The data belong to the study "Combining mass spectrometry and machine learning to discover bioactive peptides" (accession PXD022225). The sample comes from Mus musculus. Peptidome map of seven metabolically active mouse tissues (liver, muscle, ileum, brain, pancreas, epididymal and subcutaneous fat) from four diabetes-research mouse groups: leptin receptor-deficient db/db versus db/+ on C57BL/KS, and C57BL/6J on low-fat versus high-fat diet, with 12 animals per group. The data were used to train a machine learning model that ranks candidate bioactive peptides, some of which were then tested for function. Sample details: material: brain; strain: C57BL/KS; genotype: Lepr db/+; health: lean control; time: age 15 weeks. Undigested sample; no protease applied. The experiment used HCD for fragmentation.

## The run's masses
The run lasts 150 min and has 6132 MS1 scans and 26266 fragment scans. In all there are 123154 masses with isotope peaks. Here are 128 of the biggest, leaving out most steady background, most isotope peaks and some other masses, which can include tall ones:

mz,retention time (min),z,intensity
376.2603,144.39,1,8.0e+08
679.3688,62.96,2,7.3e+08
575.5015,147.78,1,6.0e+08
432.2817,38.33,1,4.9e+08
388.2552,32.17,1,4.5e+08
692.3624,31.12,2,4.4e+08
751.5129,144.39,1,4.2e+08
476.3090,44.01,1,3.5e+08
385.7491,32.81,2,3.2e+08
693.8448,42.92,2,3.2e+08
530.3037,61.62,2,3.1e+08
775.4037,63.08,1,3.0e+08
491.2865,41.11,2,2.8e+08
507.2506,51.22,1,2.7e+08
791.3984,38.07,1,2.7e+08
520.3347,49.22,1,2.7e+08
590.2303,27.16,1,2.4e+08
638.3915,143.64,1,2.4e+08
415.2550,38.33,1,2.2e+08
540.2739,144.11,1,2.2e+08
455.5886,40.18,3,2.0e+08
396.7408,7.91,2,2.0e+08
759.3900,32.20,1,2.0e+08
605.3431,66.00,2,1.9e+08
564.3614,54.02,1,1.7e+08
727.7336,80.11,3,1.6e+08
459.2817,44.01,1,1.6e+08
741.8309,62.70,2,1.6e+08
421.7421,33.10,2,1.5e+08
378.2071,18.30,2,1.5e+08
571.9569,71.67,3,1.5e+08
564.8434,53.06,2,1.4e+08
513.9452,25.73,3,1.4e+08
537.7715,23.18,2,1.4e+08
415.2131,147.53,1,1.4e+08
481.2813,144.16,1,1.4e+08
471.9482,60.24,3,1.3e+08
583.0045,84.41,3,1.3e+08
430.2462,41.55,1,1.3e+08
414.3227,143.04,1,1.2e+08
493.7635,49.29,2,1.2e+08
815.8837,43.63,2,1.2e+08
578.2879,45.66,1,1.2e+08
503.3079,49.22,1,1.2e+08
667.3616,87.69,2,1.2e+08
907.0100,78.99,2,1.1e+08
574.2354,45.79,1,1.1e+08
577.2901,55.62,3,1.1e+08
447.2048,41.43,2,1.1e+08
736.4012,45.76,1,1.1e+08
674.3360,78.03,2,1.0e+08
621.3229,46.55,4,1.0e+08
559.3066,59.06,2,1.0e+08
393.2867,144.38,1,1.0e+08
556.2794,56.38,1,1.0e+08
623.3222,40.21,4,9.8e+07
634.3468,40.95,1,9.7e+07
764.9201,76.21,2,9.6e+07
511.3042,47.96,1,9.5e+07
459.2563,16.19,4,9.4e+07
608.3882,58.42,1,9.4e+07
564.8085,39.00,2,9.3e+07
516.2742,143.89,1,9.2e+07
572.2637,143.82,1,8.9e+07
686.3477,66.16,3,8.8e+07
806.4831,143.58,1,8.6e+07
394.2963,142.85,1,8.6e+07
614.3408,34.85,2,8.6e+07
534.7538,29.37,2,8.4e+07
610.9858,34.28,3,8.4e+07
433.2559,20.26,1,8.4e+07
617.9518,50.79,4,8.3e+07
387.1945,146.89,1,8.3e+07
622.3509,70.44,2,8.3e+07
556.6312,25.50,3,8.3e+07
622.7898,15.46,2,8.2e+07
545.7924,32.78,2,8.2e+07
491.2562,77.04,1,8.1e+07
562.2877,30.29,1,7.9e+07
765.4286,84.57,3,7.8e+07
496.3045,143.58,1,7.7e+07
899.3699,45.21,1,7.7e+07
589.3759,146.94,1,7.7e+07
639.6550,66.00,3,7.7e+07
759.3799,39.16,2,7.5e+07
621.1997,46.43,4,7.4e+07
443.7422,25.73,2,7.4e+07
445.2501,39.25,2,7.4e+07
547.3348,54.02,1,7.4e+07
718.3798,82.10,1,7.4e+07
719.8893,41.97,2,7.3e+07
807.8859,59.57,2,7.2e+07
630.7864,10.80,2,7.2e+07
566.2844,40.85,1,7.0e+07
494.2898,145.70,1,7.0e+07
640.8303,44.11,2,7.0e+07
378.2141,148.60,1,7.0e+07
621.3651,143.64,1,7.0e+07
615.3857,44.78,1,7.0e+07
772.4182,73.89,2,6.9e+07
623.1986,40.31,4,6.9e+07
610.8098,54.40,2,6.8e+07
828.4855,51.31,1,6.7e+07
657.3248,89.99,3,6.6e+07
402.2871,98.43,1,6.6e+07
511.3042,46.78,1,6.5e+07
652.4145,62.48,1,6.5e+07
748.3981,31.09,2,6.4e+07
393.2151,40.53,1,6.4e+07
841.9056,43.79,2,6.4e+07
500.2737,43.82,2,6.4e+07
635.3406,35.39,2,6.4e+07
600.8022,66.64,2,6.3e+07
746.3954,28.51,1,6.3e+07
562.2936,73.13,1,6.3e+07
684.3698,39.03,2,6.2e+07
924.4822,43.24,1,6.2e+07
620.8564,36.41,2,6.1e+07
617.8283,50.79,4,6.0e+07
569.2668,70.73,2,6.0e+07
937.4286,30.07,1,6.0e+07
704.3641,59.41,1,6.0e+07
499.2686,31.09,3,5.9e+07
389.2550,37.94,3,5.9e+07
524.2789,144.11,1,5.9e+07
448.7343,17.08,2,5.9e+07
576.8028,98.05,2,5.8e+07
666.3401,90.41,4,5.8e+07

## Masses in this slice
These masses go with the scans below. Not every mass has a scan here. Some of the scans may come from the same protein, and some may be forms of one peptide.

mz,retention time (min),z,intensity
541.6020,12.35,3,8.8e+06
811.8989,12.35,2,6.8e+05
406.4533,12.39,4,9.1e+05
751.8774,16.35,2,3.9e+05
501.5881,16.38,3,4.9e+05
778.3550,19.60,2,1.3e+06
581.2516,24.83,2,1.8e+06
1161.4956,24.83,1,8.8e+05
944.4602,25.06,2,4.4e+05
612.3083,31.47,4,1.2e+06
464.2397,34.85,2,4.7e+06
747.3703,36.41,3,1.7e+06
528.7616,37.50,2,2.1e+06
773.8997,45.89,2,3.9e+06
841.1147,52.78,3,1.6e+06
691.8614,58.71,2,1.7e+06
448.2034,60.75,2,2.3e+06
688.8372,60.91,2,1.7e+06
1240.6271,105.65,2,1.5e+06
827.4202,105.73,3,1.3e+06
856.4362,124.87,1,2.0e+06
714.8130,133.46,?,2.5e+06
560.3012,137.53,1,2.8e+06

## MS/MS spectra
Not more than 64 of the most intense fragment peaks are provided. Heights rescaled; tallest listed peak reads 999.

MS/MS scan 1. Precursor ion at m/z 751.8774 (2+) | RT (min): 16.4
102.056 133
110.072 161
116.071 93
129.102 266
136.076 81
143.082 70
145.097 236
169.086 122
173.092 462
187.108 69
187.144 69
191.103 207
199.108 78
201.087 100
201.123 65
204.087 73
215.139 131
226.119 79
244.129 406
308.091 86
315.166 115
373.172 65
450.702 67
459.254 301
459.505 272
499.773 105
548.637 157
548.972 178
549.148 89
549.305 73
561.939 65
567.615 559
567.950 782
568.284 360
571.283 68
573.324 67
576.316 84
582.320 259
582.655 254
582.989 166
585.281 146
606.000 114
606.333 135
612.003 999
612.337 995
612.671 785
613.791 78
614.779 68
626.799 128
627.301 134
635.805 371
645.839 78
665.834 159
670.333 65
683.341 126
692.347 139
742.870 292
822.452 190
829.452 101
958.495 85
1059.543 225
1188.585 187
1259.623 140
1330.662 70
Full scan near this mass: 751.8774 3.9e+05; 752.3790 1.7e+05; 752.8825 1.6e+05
Sequence: TAAAETETRTHTLT (high, 99%)
Protein: Neurosecretory protein VGF (Vgf, Q0VGU4)
Peaks accounted for: 102.056 (y1-H2O), 110.072 (Imm-H), 145.097 (a2), 173.092 (b2), 215.139 (y2-H2O), 226.119 (b3-H2O), 244.129 (b3), 315.166 (b4), 373.172 (int(AAET)), 585.281 (b11^2), 626.799 (b12-H2O^2), 627.301 (b12-H2O^2 M+1), 635.805 (b12^2), 665.834 (y12^2), 683.341 (b13-H2O^2), 692.347 (b13^2), 742.870 (parent-H2O^2), 829.452 (y7), 958.495 (y8), 1059.543 (y9), 1188.585 (y10), 1259.623 (y11), 1330.662 (y12)

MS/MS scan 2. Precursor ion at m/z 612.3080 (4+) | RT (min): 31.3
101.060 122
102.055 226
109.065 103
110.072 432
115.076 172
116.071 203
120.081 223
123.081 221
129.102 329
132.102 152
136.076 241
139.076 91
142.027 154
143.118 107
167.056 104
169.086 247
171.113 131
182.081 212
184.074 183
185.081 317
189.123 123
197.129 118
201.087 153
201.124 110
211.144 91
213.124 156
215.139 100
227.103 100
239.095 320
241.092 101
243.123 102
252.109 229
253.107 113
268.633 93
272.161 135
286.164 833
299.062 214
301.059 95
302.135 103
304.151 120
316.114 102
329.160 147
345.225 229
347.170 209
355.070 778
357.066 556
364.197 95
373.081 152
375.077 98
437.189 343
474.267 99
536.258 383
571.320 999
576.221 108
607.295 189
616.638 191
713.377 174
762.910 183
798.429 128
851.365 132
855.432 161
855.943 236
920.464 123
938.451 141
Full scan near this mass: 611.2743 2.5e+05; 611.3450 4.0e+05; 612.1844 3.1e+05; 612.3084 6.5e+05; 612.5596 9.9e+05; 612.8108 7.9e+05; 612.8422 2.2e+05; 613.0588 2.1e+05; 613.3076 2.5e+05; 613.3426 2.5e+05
Sequence: HNGQVAEDAVSRPKDDGVPEVRA (high, 99%)
Protein: Neurosecretory protein VGF (Vgf, Q0VGU4)
Peaks accounted for: 102.055 (Imm-E), 110.072 (Imm-H), 252.109 (b2), 268.633 (b5^2), 286.164 (y5^2), 304.151 (b6^2), 316.114 (int(AED)), 345.225 (y3), 437.189 (b4), 474.267 (y4), 536.258 (b5), 571.320 (y5), 607.295 (b6), 713.377 (y13^2), 762.910 (y14^2), 798.429 (y15^2), 851.365 (b8), 855.943 (y16^2), 920.464 (y17^2), 938.451 (b18^2)

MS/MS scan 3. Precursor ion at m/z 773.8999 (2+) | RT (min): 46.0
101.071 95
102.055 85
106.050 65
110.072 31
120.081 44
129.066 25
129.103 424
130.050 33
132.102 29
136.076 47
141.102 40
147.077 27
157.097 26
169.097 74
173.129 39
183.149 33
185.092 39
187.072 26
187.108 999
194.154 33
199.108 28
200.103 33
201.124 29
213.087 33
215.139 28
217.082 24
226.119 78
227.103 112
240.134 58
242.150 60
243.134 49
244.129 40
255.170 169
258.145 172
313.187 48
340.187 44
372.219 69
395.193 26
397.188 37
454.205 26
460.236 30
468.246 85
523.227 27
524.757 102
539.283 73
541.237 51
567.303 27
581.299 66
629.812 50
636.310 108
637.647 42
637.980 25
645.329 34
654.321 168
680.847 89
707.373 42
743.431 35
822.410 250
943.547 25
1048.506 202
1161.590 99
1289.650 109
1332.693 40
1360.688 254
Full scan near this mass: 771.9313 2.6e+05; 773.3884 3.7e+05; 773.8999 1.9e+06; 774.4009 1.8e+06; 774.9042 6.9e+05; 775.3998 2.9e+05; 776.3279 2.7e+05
Sequence: SQTHSLPAPEIQAPA (high, 99%)
Protein: Neurosecretory protein VGF (Vgf, Q0VGU4)
Peaks accounted for: 101.071 (Imm-Q), 102.055 (Imm-E), 110.072 (Imm-H), 169.097 (y2-H2O), 173.129 (int(SL-CO)), 187.108 (y2), 199.108 (int(PE-CO)), 200.103 (int(QA)), 201.124 (int(SL)), 215.139 (int(EI-CO)), 227.103 (int(PE)), 240.134 (y3-H2O), 242.150 (int(IQ)), 243.134 (int(EI)), 258.145 (y3), 313.187 (int(IQA)), 340.187 (int(PEI)), 395.193 (int(PAPE)), 454.205 (b4), 460.236 (b9^2), 468.246 (int(PEIQ)), 523.227 (b5-H2O), 524.757 (b10^2), 539.283 (int(PEIQA)), 541.237 (b5), 581.299 (b11^2), 636.310 (b6-H2O), 645.329 (b12^2), 654.321 (b6), 680.847 (b13^2), 707.373 (y7-H2O), 822.410 (b8), 1048.506 (b10), 1161.590 (b11), 1289.650 (b12), 1332.693 (a13), 1360.688 (b13)

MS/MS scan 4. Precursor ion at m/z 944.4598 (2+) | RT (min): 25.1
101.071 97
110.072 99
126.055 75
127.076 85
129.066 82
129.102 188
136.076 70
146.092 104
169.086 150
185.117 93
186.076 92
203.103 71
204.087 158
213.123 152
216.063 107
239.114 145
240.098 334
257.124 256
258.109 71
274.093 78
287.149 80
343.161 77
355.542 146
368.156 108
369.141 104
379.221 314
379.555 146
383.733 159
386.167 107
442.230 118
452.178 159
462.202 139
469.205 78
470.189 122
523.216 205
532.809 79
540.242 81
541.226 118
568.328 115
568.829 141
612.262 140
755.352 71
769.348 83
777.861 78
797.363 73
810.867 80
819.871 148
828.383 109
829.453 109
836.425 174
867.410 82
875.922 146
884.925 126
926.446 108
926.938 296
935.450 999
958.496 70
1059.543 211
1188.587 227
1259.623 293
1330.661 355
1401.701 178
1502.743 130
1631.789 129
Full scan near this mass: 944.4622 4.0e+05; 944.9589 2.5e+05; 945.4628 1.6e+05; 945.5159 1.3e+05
Against scan 1, the neutral mass is about 385.16 Da heavier. Shared peaks include scan 1's y7, y8, y9, y10, y11 and y12. Shifted by that mass, divided by the ion's charge: that scan's b11^2 to 777.861 (b14^2 here), b12^2 to 828.383 (b15^2 here), b13^2 to 884.925 (b16^2 here).
Sequence: QQETAAAETETRTHTLT (high, 99%)
Protein: Neurosecretory protein VGF (Vgf, Q0VGU4)
Peaks accounted for: 101.071 (a1), 110.072 (Imm-H), 239.114 (b2-H2O), 240.098 (b2-NH3), 257.124 (b2), 258.109 (int(QE)), 343.161 (int(AAAE)), 368.156 (b3-H2O), 369.141 (b3-NH3), 386.167 (b3), 469.205 (b4-H2O), 470.189 (b4-NH3), 540.242 (b5-H2O), 541.226 (b5-NH3), 612.262 (b6-NH3), 769.348 (b14-NH3^2), 777.861 (b14^2), 819.871 (b15-NH3^2), 828.383 (b15^2), 829.453 (y7), 875.922 (b16-H2O^2), 884.925 (b16^2), 935.450 (parent-H2O^2), 958.496 (y8), 1059.543 (y9), 1188.587 (y10), 1259.623 (y11), 1330.661 (y12), 1401.701 (y13), 1502.743 (y14), 1631.789 (y15)

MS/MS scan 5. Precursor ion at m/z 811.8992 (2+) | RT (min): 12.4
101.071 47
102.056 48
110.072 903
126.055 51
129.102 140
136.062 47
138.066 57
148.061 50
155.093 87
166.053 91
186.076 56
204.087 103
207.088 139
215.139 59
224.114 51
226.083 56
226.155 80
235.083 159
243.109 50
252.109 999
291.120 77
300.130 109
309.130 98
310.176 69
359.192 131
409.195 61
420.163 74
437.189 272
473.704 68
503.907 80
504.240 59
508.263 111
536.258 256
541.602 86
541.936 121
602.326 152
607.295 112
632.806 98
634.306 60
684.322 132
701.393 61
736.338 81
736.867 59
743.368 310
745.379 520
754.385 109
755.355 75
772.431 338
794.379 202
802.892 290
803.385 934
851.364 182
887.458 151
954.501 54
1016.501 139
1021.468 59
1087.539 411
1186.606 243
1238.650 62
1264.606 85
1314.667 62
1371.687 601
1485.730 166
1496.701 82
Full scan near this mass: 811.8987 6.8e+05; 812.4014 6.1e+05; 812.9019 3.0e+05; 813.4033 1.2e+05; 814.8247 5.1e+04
Compared with scan 2, this peptide measures about 823.42 Da lighter. The peaks in common include that scan's b2, b4, b5, b6 and b8.
Sequence: HNGQVAEDAVSRPKD (high, 99%)
Protein: Neurosecretory protein VGF (Vgf, Q0VGU4)
Peaks accounted for: 101.071 (Imm-Q), 102.056 (Imm-E), 110.072 (Imm-H), 224.114 (a2), 226.155 (int(PK)), 235.083 (b2-NH3), 252.109 (b2), 291.120 (b3-H2O), 300.130 (int(NGQ)), 309.130 (b3), 359.192 (y3), 409.195 (a4), 420.163 (b4-NH3), 437.189 (b4), 508.263 (a5), 536.258 (b5), 602.326 (y5), 607.295 (b6), 632.806 (b12^2), 701.393 (y6), 736.338 (b7), 736.867 (b14-NH3^2), 743.368 (y14^2), 745.379 (b14^2), 772.431 (y7), 802.892 (parent-H2O^2), 803.385 (parent-NH3^2), 851.364 (b8), 887.458 (y8), 1016.501 (y9), 1021.468 (b10), 1087.539 (y10), 1186.606 (y11), 1264.606 (b12), 1314.667 (y12), 1371.687 (y13), 1485.730 (y14)

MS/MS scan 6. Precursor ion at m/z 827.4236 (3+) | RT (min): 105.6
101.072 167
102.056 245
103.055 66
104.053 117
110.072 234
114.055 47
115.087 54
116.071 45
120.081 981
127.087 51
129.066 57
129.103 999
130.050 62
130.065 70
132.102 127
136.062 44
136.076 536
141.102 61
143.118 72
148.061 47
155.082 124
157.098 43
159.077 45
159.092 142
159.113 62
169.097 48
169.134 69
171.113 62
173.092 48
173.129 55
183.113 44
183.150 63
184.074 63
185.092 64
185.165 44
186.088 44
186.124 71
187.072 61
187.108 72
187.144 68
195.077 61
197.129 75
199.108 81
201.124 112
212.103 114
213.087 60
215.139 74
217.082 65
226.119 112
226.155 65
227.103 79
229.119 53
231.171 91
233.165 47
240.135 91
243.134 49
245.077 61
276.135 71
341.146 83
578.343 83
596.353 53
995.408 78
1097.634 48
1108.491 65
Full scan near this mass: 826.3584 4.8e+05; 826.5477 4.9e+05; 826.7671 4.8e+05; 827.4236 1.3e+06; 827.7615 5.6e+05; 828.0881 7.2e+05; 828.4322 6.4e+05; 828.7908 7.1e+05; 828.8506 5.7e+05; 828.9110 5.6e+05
Sequence: NPEPQDQGELFQGVDPRALASVL (fairly high, 90%)
Protein: Neurosecretory protein VGF (Vgf, Q0VGU4)
Peaks accounted for: 101.072 (Imm-Q), 102.056 (Imm-E), 120.081 (Imm-F), 132.102 (y1), 195.077 (b2-NH3), 212.103 (b2), 231.171 (y2), 341.146 (b3), 596.353 (int(PRALAS)), 995.408 (b9), 1097.634 (y11), 1108.491 (b10)

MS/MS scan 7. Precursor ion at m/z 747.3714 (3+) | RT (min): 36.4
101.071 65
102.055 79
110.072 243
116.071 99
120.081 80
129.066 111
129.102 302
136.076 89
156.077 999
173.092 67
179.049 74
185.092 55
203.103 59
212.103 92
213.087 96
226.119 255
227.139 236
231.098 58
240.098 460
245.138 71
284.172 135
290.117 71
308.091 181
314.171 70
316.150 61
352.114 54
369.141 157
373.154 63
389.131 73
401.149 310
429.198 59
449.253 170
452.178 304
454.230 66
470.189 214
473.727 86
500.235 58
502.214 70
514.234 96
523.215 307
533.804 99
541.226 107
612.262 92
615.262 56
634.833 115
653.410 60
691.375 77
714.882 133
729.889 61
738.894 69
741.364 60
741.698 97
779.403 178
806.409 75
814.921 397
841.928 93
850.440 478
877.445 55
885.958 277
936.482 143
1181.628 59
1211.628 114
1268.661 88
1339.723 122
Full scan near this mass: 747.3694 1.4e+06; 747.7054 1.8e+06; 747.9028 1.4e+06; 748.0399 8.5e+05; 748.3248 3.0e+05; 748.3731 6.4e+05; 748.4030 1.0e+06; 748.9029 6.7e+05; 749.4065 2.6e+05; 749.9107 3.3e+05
Sequence: [Gln->pyro-Glu]-QQETAAAETETRTHTLTRVN (fairly high, 90%)
Protein: Neurosecretory protein VGF (Vgf, Q0VGU4)
Peaks accounted for: 101.071 (Imm-Q), 102.055 (Imm-E), 110.072 (Imm-H), 173.092 (int(TA)), 203.103 (int(ET-CO)), 212.103 (a2), 213.087 (int(ET-H2O)), 231.098 (int(ET)), 240.098 (b2), 352.114 (b3-NH3), 369.141 (b3), 452.178 (b4-H2O), 470.189 (b4), 523.215 (b5-H2O), 541.226 (b5), 612.262 (b6), 714.882 (y12^2), 741.364 (parent-H2O^3), 741.698 (parent-NH3^3), 779.403 (y13^2), 806.409 (y14-NH3^2), 814.921 (y14^2), 841.928 (y15-NH3^2), 850.440 (y15^2), 877.445 (y16-NH3^2), 885.958 (y16^2), 936.482 (y17^2), 1181.628 (y10-NH3)

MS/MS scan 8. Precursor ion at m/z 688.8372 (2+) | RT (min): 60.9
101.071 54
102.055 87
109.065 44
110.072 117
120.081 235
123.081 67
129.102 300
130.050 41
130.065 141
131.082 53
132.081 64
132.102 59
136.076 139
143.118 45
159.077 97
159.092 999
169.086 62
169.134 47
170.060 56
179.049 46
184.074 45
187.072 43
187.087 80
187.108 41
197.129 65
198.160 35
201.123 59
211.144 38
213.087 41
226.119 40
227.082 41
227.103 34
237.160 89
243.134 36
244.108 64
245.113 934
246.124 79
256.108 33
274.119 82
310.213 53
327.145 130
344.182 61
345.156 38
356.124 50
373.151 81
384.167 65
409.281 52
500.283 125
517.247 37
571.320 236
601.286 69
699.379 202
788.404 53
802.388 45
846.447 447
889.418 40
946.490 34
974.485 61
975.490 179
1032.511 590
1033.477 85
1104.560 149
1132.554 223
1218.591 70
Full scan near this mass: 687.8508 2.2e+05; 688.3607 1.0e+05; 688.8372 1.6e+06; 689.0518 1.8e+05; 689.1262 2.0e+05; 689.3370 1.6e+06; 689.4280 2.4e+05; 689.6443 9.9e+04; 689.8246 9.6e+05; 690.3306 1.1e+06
Sequence: ASWGEFQARVPE (high, 99%)
Protein: Neurosecretory protein VGF (Vgf, Q0VGU4)
Peaks accounted for: 101.071 (Imm-Q), 102.055 (Imm-E), 120.081 (Imm-F), 130.050 (y1-H2O), 131.082 (a2), 159.077 (b2), 159.092 (Imm-W), 169.134 (int(VP-CO)), 187.072 (int(GE)), 197.129 (int(VP)), 227.103 (y2-H2O), 244.108 (int(WG)), 245.113 (y2), 246.124 (int(SW-CO)), 256.108 (int(SW-H2O)), 274.119 (int(SW)), 327.145 (b3-H2O), 344.182 (y3), 345.156 (b3), 373.151 (int(WGE)), 384.167 (b4-H2O), 500.283 (y4), 517.247 (b9^2), 571.320 (y5), 601.286 (y10-NH3^2), 699.379 (y6), 846.447 (y7), 975.490 (y8), 1032.511 (y9), 1033.477 (b9), 1104.560 (a10), 1132.554 (b10), 1218.591 (y10)

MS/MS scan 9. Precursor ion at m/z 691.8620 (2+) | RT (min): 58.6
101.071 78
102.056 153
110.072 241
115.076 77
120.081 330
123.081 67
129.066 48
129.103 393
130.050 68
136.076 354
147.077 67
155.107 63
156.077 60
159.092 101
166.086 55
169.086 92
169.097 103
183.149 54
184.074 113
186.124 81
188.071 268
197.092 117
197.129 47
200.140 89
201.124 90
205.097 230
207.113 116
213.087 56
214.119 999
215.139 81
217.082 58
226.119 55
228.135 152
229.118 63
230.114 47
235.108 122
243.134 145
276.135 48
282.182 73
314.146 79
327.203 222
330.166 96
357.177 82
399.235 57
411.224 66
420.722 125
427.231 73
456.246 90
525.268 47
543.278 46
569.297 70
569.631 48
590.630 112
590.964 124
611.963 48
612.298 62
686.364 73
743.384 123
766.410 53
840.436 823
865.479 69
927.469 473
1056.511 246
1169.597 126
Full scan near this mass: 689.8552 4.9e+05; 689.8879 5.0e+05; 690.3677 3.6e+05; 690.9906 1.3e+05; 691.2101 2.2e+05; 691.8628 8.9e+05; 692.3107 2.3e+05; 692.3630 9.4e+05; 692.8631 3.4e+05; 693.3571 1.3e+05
Sequence: VNLESPGPERVW (high, 99%)
Protein: Neurosecretory protein VGF (Vgf, Q0VGU4)
Peaks accounted for: 102.056 (Imm-E), 159.092 (Imm-W), 186.124 (a2), 197.092 (b2-NH3), 200.140 (int(NL-CO)), 205.097 (y1), 214.119 (b2), 215.139 (int(LE-CO)), 217.082 (int(ES)), 228.135 (int(NL)), 243.134 (int(LE)), 327.203 (b3), 330.166 (int(LES)), 357.177 (int(NLE)), 420.722 (y7^2), 456.246 (b4), 525.268 (b5-H2O), 543.278 (b5), 686.364 (y5), 743.384 (y6), 840.436 (y7), 927.469 (y8), 1056.511 (y9), 1169.597 (y10)

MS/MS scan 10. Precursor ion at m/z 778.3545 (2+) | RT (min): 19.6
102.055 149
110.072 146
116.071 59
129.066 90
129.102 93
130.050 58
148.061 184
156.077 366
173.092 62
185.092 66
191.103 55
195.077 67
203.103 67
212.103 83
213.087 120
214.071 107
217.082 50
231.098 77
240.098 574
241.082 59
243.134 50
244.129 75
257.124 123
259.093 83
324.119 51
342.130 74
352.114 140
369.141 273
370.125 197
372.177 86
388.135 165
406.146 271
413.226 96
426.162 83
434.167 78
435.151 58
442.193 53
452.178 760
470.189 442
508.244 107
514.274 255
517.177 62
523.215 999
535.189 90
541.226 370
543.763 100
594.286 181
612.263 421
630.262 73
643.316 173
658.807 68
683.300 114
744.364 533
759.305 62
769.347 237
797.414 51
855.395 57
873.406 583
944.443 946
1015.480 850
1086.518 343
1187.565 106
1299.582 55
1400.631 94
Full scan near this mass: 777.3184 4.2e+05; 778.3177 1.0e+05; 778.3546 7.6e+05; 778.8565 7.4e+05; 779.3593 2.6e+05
Against scan 7, the neutral mass is about 684.40 Da lighter. The peaks in common include scan 7's b2, b3, b4, b5 and b6. Moved by the same mass, divided by the ion's charge: scan 7's y15^2 to 508.244 (y9^2 here), y16^2 to 543.763 (y10^2 here), y17^2 to 594.286 (y11^2 here).
Sequence: [Gln->pyro-Glu]-QQETAAAETETRTH (high, 99%)
Protein: Neurosecretory protein VGF (Vgf, Q0VGU4)
Peaks accounted for: 102.055 (Imm-E), 110.072 (Imm-H), 156.077 (y1), 173.092 (int(TA)), 203.103 (int(ET-CO)), 212.103 (a2), 213.087 (int(ET-H2O)), 231.098 (int(ET)), 240.098 (b2), 244.129 (int(TAA)), 257.124 (y2), 352.114 (b3-NH3), 369.141 (b3), 413.226 (y3), 442.193 (a4), 452.178 (b4-H2O), 470.189 (b4), 508.244 (y9^2), 514.274 (y4), 523.215 (b5-H2O), 541.226 (b5), 543.763 (y10^2), 594.286 (y11^2), 612.263 (b6), 643.316 (y5), 658.807 (y12^2), 683.300 (b7), 744.364 (y6), 769.347 (parent-H2O^2), 855.395 (y7-H2O), 873.406 (y7), 944.443 (y8), 1015.480 (y9), 1086.518 (y10), 1187.565 (y11), 1299.582 (b12), 1400.631 (b13)

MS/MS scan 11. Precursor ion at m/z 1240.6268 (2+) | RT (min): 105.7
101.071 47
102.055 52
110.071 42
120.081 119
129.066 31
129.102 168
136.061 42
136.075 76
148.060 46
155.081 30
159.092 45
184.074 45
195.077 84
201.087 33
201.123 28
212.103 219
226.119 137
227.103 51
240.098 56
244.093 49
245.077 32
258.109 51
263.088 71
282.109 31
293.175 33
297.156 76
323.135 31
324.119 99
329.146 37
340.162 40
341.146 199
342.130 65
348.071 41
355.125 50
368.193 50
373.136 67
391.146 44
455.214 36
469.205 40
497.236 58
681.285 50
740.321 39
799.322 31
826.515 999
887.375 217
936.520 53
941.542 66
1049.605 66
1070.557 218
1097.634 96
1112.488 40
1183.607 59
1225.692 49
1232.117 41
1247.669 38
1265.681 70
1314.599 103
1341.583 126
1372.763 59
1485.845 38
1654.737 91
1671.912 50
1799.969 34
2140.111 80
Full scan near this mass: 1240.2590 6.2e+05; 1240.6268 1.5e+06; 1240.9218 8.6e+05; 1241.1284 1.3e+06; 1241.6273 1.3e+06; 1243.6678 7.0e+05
The same neutral mass as scan 6, in a different charge state and at about the same time. The peaks in common include that scan's b2, b3 and y11.
Sequence: NPEPQDQGELFQGVDPRALASVL (high, 99%)
Protein: Neurosecretory protein VGF (Vgf, Q0VGU4)
Peaks accounted for: 101.071 (Imm-Q), 102.055 (Imm-E), 120.081 (Imm-F), 195.077 (b2-NH3), 212.103 (b2), 226.119 (int(PQ)), 227.103 (int(PE)), 244.093 (int(QD)), 323.135 (b3-H2O), 324.119 (b3-NH3), 341.146 (b3), 469.205 (int(PQDQ)), 681.285 (b6), 826.515 (y8), 941.542 (y9), 1070.557 (y20^2), 1097.634 (y11), 1183.607 (y22^2), 1225.692 (y12), 1232.117 (parent-NH3^2), 1372.763 (y13), 1485.845 (y14), 1654.737 (b15), 1671.912 (y16), 1799.969 (y17), 2140.111 (y20)

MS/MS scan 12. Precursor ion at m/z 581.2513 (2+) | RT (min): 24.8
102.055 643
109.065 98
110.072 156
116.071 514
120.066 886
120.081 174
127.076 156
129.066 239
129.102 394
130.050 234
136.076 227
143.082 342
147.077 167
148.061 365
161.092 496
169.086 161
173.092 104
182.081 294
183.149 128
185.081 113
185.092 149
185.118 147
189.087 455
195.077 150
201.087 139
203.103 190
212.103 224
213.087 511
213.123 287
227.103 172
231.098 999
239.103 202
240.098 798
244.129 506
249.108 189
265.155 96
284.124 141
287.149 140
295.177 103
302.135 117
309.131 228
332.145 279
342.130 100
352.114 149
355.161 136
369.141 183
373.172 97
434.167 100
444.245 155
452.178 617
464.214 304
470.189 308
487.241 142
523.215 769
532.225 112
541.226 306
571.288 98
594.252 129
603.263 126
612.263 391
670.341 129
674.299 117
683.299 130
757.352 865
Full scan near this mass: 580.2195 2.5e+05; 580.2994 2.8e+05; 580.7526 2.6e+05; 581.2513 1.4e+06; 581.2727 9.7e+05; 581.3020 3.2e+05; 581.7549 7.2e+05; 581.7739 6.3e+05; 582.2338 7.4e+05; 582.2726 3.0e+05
Against scan 10, the neutral mass is about 394.21 Da lighter. The peaks in common include that scan's b2, b3, b4, b5, b6 and b7. Moved by the same mass: scan 10's y4 to 120.066 (y1 here), y5 to 249.108 (y2 here).
Sequence: [Gln->pyro-Glu]-QQETAAAETET (high, 99%)
Protein: Neurosecretory protein VGF (Vgf, Q0VGU4)
Peaks accounted for: 102.055 (y1-H2O), 120.066 (y1), 143.082 (int(AA)), 173.092 (int(TA)), 201.087 (int(AE)), 212.103 (a2), 231.098 (y2-H2O), 240.098 (b2), 244.129 (int(TAA)), 249.108 (y2), 284.124 (int(ETA-H2O)), 302.135 (int(ETA)), 332.145 (y3-H2O), 352.114 (b3-NH3), 369.141 (b3), 373.172 (int(ETAA)), 452.178 (b4-H2O), 470.189 (b4), 523.215 (b5-H2O), 532.225 (y5-H2O), 541.226 (b5), 594.252 (b6-H2O), 603.263 (y6-H2O), 612.263 (b6), 674.299 (y7-H2O), 683.299 (b7)

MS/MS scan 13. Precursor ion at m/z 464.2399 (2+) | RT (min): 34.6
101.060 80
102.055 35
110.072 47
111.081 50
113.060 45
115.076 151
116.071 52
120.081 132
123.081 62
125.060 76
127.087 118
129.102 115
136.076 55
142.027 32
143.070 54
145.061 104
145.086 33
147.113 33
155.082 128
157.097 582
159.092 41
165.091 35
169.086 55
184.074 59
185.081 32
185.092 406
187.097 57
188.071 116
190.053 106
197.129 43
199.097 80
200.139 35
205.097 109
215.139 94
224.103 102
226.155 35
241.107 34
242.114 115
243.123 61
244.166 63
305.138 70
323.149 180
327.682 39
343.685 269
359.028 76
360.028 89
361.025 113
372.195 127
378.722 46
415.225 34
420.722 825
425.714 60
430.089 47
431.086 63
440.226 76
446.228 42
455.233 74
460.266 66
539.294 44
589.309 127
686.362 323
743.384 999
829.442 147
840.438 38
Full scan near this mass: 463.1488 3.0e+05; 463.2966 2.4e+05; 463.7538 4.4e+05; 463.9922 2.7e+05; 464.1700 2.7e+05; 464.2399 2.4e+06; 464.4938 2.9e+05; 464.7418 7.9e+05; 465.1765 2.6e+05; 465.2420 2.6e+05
Relative to scan 9, this peptide measures about 455.24 Da lighter. The peaks in common include that scan's y1, y5, y6, y7 and y7^2.
Sequence: SPGPERVW (high, 99%)
Protein: Neurosecretory protein VGF (Vgf, Q0VGU4)
Peaks accounted for: 102.055 (Imm-E), 127.087 (int(PG-CO)), 155.082 (int(PG)), 157.097 (a2), 159.092 (Imm-W), 185.092 (b2), 205.097 (y1), 224.103 (b3-H2O), 242.114 (b3), 343.685 (y5^2), 372.195 (y6^2), 420.722 (y7^2), 440.226 (int(GPER)), 455.233 (parent-H2O^2), 460.266 (y3), 589.309 (y4), 686.362 (y5), 743.384 (y6), 840.438 (y7)

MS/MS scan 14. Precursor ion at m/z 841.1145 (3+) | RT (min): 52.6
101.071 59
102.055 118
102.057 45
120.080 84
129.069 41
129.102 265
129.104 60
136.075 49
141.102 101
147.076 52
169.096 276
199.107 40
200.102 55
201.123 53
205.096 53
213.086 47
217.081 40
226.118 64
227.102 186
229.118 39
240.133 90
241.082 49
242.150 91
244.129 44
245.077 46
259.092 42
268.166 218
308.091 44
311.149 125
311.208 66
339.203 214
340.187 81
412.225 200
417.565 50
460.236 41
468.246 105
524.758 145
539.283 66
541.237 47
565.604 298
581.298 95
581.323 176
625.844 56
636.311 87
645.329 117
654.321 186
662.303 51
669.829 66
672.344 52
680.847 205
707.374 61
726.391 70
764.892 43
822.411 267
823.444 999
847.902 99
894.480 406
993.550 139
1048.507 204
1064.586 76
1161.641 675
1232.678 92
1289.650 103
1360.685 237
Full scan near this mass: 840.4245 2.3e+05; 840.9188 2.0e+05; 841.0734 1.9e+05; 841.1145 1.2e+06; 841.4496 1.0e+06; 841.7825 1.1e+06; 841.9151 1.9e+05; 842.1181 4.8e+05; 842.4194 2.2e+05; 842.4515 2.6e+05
Against scan 3, the neutral mass is about 974.54 Da heavier. Recurring here: scan 3's b9^2, b10, b10^2, b11^2, b12, b12^2, b13 and b13^2. Shifted by that mass: that scan's y2 to 1161.641 (y11 here), y3 to 1232.678 (y12 here).
Sequence: SQTHSLPAPEIQAPAVAPPRPQTQ (high, 99%)
Protein: Neurosecretory protein VGF (Vgf, Q0VGU4)
Peaks accounted for: 101.071 (Imm-Q), 102.055 (Imm-E), 141.102 (int(PA-CO)), 147.076 (y1), 169.096 (int(PA)), 199.107 (int(PE-CO)), 200.102 (int(QA)), 201.123 (int(SL)), 226.118 (int(PQ)), 227.102 (int(PE)), 240.133 (int(APA)), 242.150 (int(IQ)), 268.166 (int(PAV)), 339.203 (int(APAV)), 340.187 (int(PEI)), 412.225 (y7^2), 460.236 (b9^2), 468.246 (int(PEIQ)), 524.758 (b10^2), 539.283 (int(PEIQA)), 541.237 (b5), 581.298 (b11^2), 581.323 (y11^2), 636.311 (b6-H2O), 645.329 (b12^2), 654.321 (b6), 680.847 (b13^2), 726.391 (y6), 764.892 (b15^2), 822.411 (b8), 823.444 (y7), 894.480 (y8), 993.550 (y9), 1048.507 (b10), 1064.586 (y10), 1161.641 (y11), 1232.678 (y12), 1289.650 (b12), 1360.685 (b13)

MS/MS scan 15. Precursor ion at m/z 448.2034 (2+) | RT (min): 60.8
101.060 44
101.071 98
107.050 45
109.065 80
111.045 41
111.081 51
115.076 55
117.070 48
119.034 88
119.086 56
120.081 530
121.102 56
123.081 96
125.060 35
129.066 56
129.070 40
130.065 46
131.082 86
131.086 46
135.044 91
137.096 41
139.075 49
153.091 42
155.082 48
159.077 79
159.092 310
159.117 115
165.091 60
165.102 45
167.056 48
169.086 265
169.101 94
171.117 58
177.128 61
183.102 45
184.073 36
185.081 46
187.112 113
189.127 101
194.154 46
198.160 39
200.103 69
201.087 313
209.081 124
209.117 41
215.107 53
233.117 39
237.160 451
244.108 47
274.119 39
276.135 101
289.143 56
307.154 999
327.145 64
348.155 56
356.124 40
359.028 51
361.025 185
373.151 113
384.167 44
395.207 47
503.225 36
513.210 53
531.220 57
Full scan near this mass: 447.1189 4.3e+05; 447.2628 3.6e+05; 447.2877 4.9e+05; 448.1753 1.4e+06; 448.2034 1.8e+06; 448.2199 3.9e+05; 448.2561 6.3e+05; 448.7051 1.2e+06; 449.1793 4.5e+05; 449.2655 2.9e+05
Sequence: ASWGEFQA (medium, 80%)
Protein: Neurosecretory protein VGF (Vgf, Q0VGU4), if the peptide is right
Peaks accounted for: 101.071 (Imm-Q), 120.081 (Imm-F), 131.082 (a2), 159.077 (b2), 159.092 (Imm-W), 200.103 (y2-H2O), 201.087 (y2-NH3), 327.145 (b3-H2O), 348.155 (y3-NH3), 373.151 (int(WGE)), 384.167 (b4-H2O), 503.225 (a5), 513.210 (b5-H2O), 531.220 (b5)

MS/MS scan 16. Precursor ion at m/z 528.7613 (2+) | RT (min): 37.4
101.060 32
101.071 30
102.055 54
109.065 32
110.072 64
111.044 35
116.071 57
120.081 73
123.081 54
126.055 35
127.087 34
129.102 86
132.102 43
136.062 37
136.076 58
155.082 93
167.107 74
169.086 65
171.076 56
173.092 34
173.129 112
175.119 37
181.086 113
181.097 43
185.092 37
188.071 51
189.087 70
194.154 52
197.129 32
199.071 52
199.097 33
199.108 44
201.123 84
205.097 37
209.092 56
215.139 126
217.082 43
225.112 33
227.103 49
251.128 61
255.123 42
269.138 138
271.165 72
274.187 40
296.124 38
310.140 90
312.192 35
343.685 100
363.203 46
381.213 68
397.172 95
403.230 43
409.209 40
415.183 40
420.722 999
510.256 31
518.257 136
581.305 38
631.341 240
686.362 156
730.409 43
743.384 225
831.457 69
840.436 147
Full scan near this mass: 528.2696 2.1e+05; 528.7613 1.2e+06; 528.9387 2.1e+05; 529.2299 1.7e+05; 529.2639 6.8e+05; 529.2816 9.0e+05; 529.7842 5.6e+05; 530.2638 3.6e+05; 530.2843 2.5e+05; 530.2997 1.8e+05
Compared with scan 13, the neutral mass is about 129.04 Da heavier. The peaks in common include scan 13's y1, y5, y5^2, y6, y7 and y7^2.
Sequence: ESPGPERVW (high, 99%)
Protein: Neurosecretory protein VGF (Vgf, Q0VGU4)
Peaks accounted for: 102.055 (a1), 189.087 (a2), 199.071 (b2-H2O), 205.097 (y1), 217.082 (b2), 296.124 (b3-H2O), 343.685 (y5^2), 420.722 (y7^2), 686.362 (y5), 743.384 (y6), 840.436 (y7)

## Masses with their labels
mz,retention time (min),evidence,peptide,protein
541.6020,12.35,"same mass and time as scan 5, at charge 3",HNGQVAEDAVSRPKD,Vgf
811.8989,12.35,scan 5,HNGQVAEDAVSRPKD,Vgf
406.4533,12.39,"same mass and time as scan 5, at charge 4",HNGQVAEDAVSRPKD,Vgf
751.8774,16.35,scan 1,TAAAETETRTHTLT,Vgf
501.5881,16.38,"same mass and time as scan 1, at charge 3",TAAAETETRTHTLT,Vgf
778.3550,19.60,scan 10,[Gln->pyro-Glu]-QQETAAAETETRTH,Vgf
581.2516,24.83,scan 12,[Gln->pyro-Glu]-QQETAAAETET,Vgf
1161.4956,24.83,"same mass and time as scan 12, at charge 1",[Gln->pyro-Glu]-QQETAAAETET,Vgf
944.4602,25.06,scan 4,QQETAAAETETRTHTLT,Vgf
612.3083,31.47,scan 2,HNGQVAEDAVSRPKDDGVPEVRA,Vgf
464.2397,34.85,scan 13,SPGPERVW,Vgf
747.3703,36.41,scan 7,[Gln->pyro-Glu]-QQETAAAETETRTHTLTRVN,Vgf
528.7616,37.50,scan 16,ESPGPERVW,Vgf
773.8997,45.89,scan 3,SQTHSLPAPEIQAPA,Vgf
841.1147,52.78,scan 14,SQTHSLPAPEIQAPAVAPPRPQTQ,Vgf
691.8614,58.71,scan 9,VNLESPGPERVW,Vgf
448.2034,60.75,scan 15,ASWGEFQA (uncertain),"Vgf, if the peptide is right"
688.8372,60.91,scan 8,ASWGEFQARVPE,Vgf
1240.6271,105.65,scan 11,NPEPQDQGELFQGVDPRALASVL,Vgf
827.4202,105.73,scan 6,NPEPQDQGELFQGVDPRALASVL,Vgf
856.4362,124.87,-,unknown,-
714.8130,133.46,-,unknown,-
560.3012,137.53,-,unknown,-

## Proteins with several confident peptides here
- Scans 1, 2, 3, 4, 5, 6, 7, 8, 9, 10, 11, 12, 13, 14 and 16: 14 peptides of Neurosecretory protein VGF (Vgf, Q0VGU4). These scans cover residues 40-62, 65-87, 123-146, 180-209 and 211-222 of its 617 residues. Scan 15 may belong here too.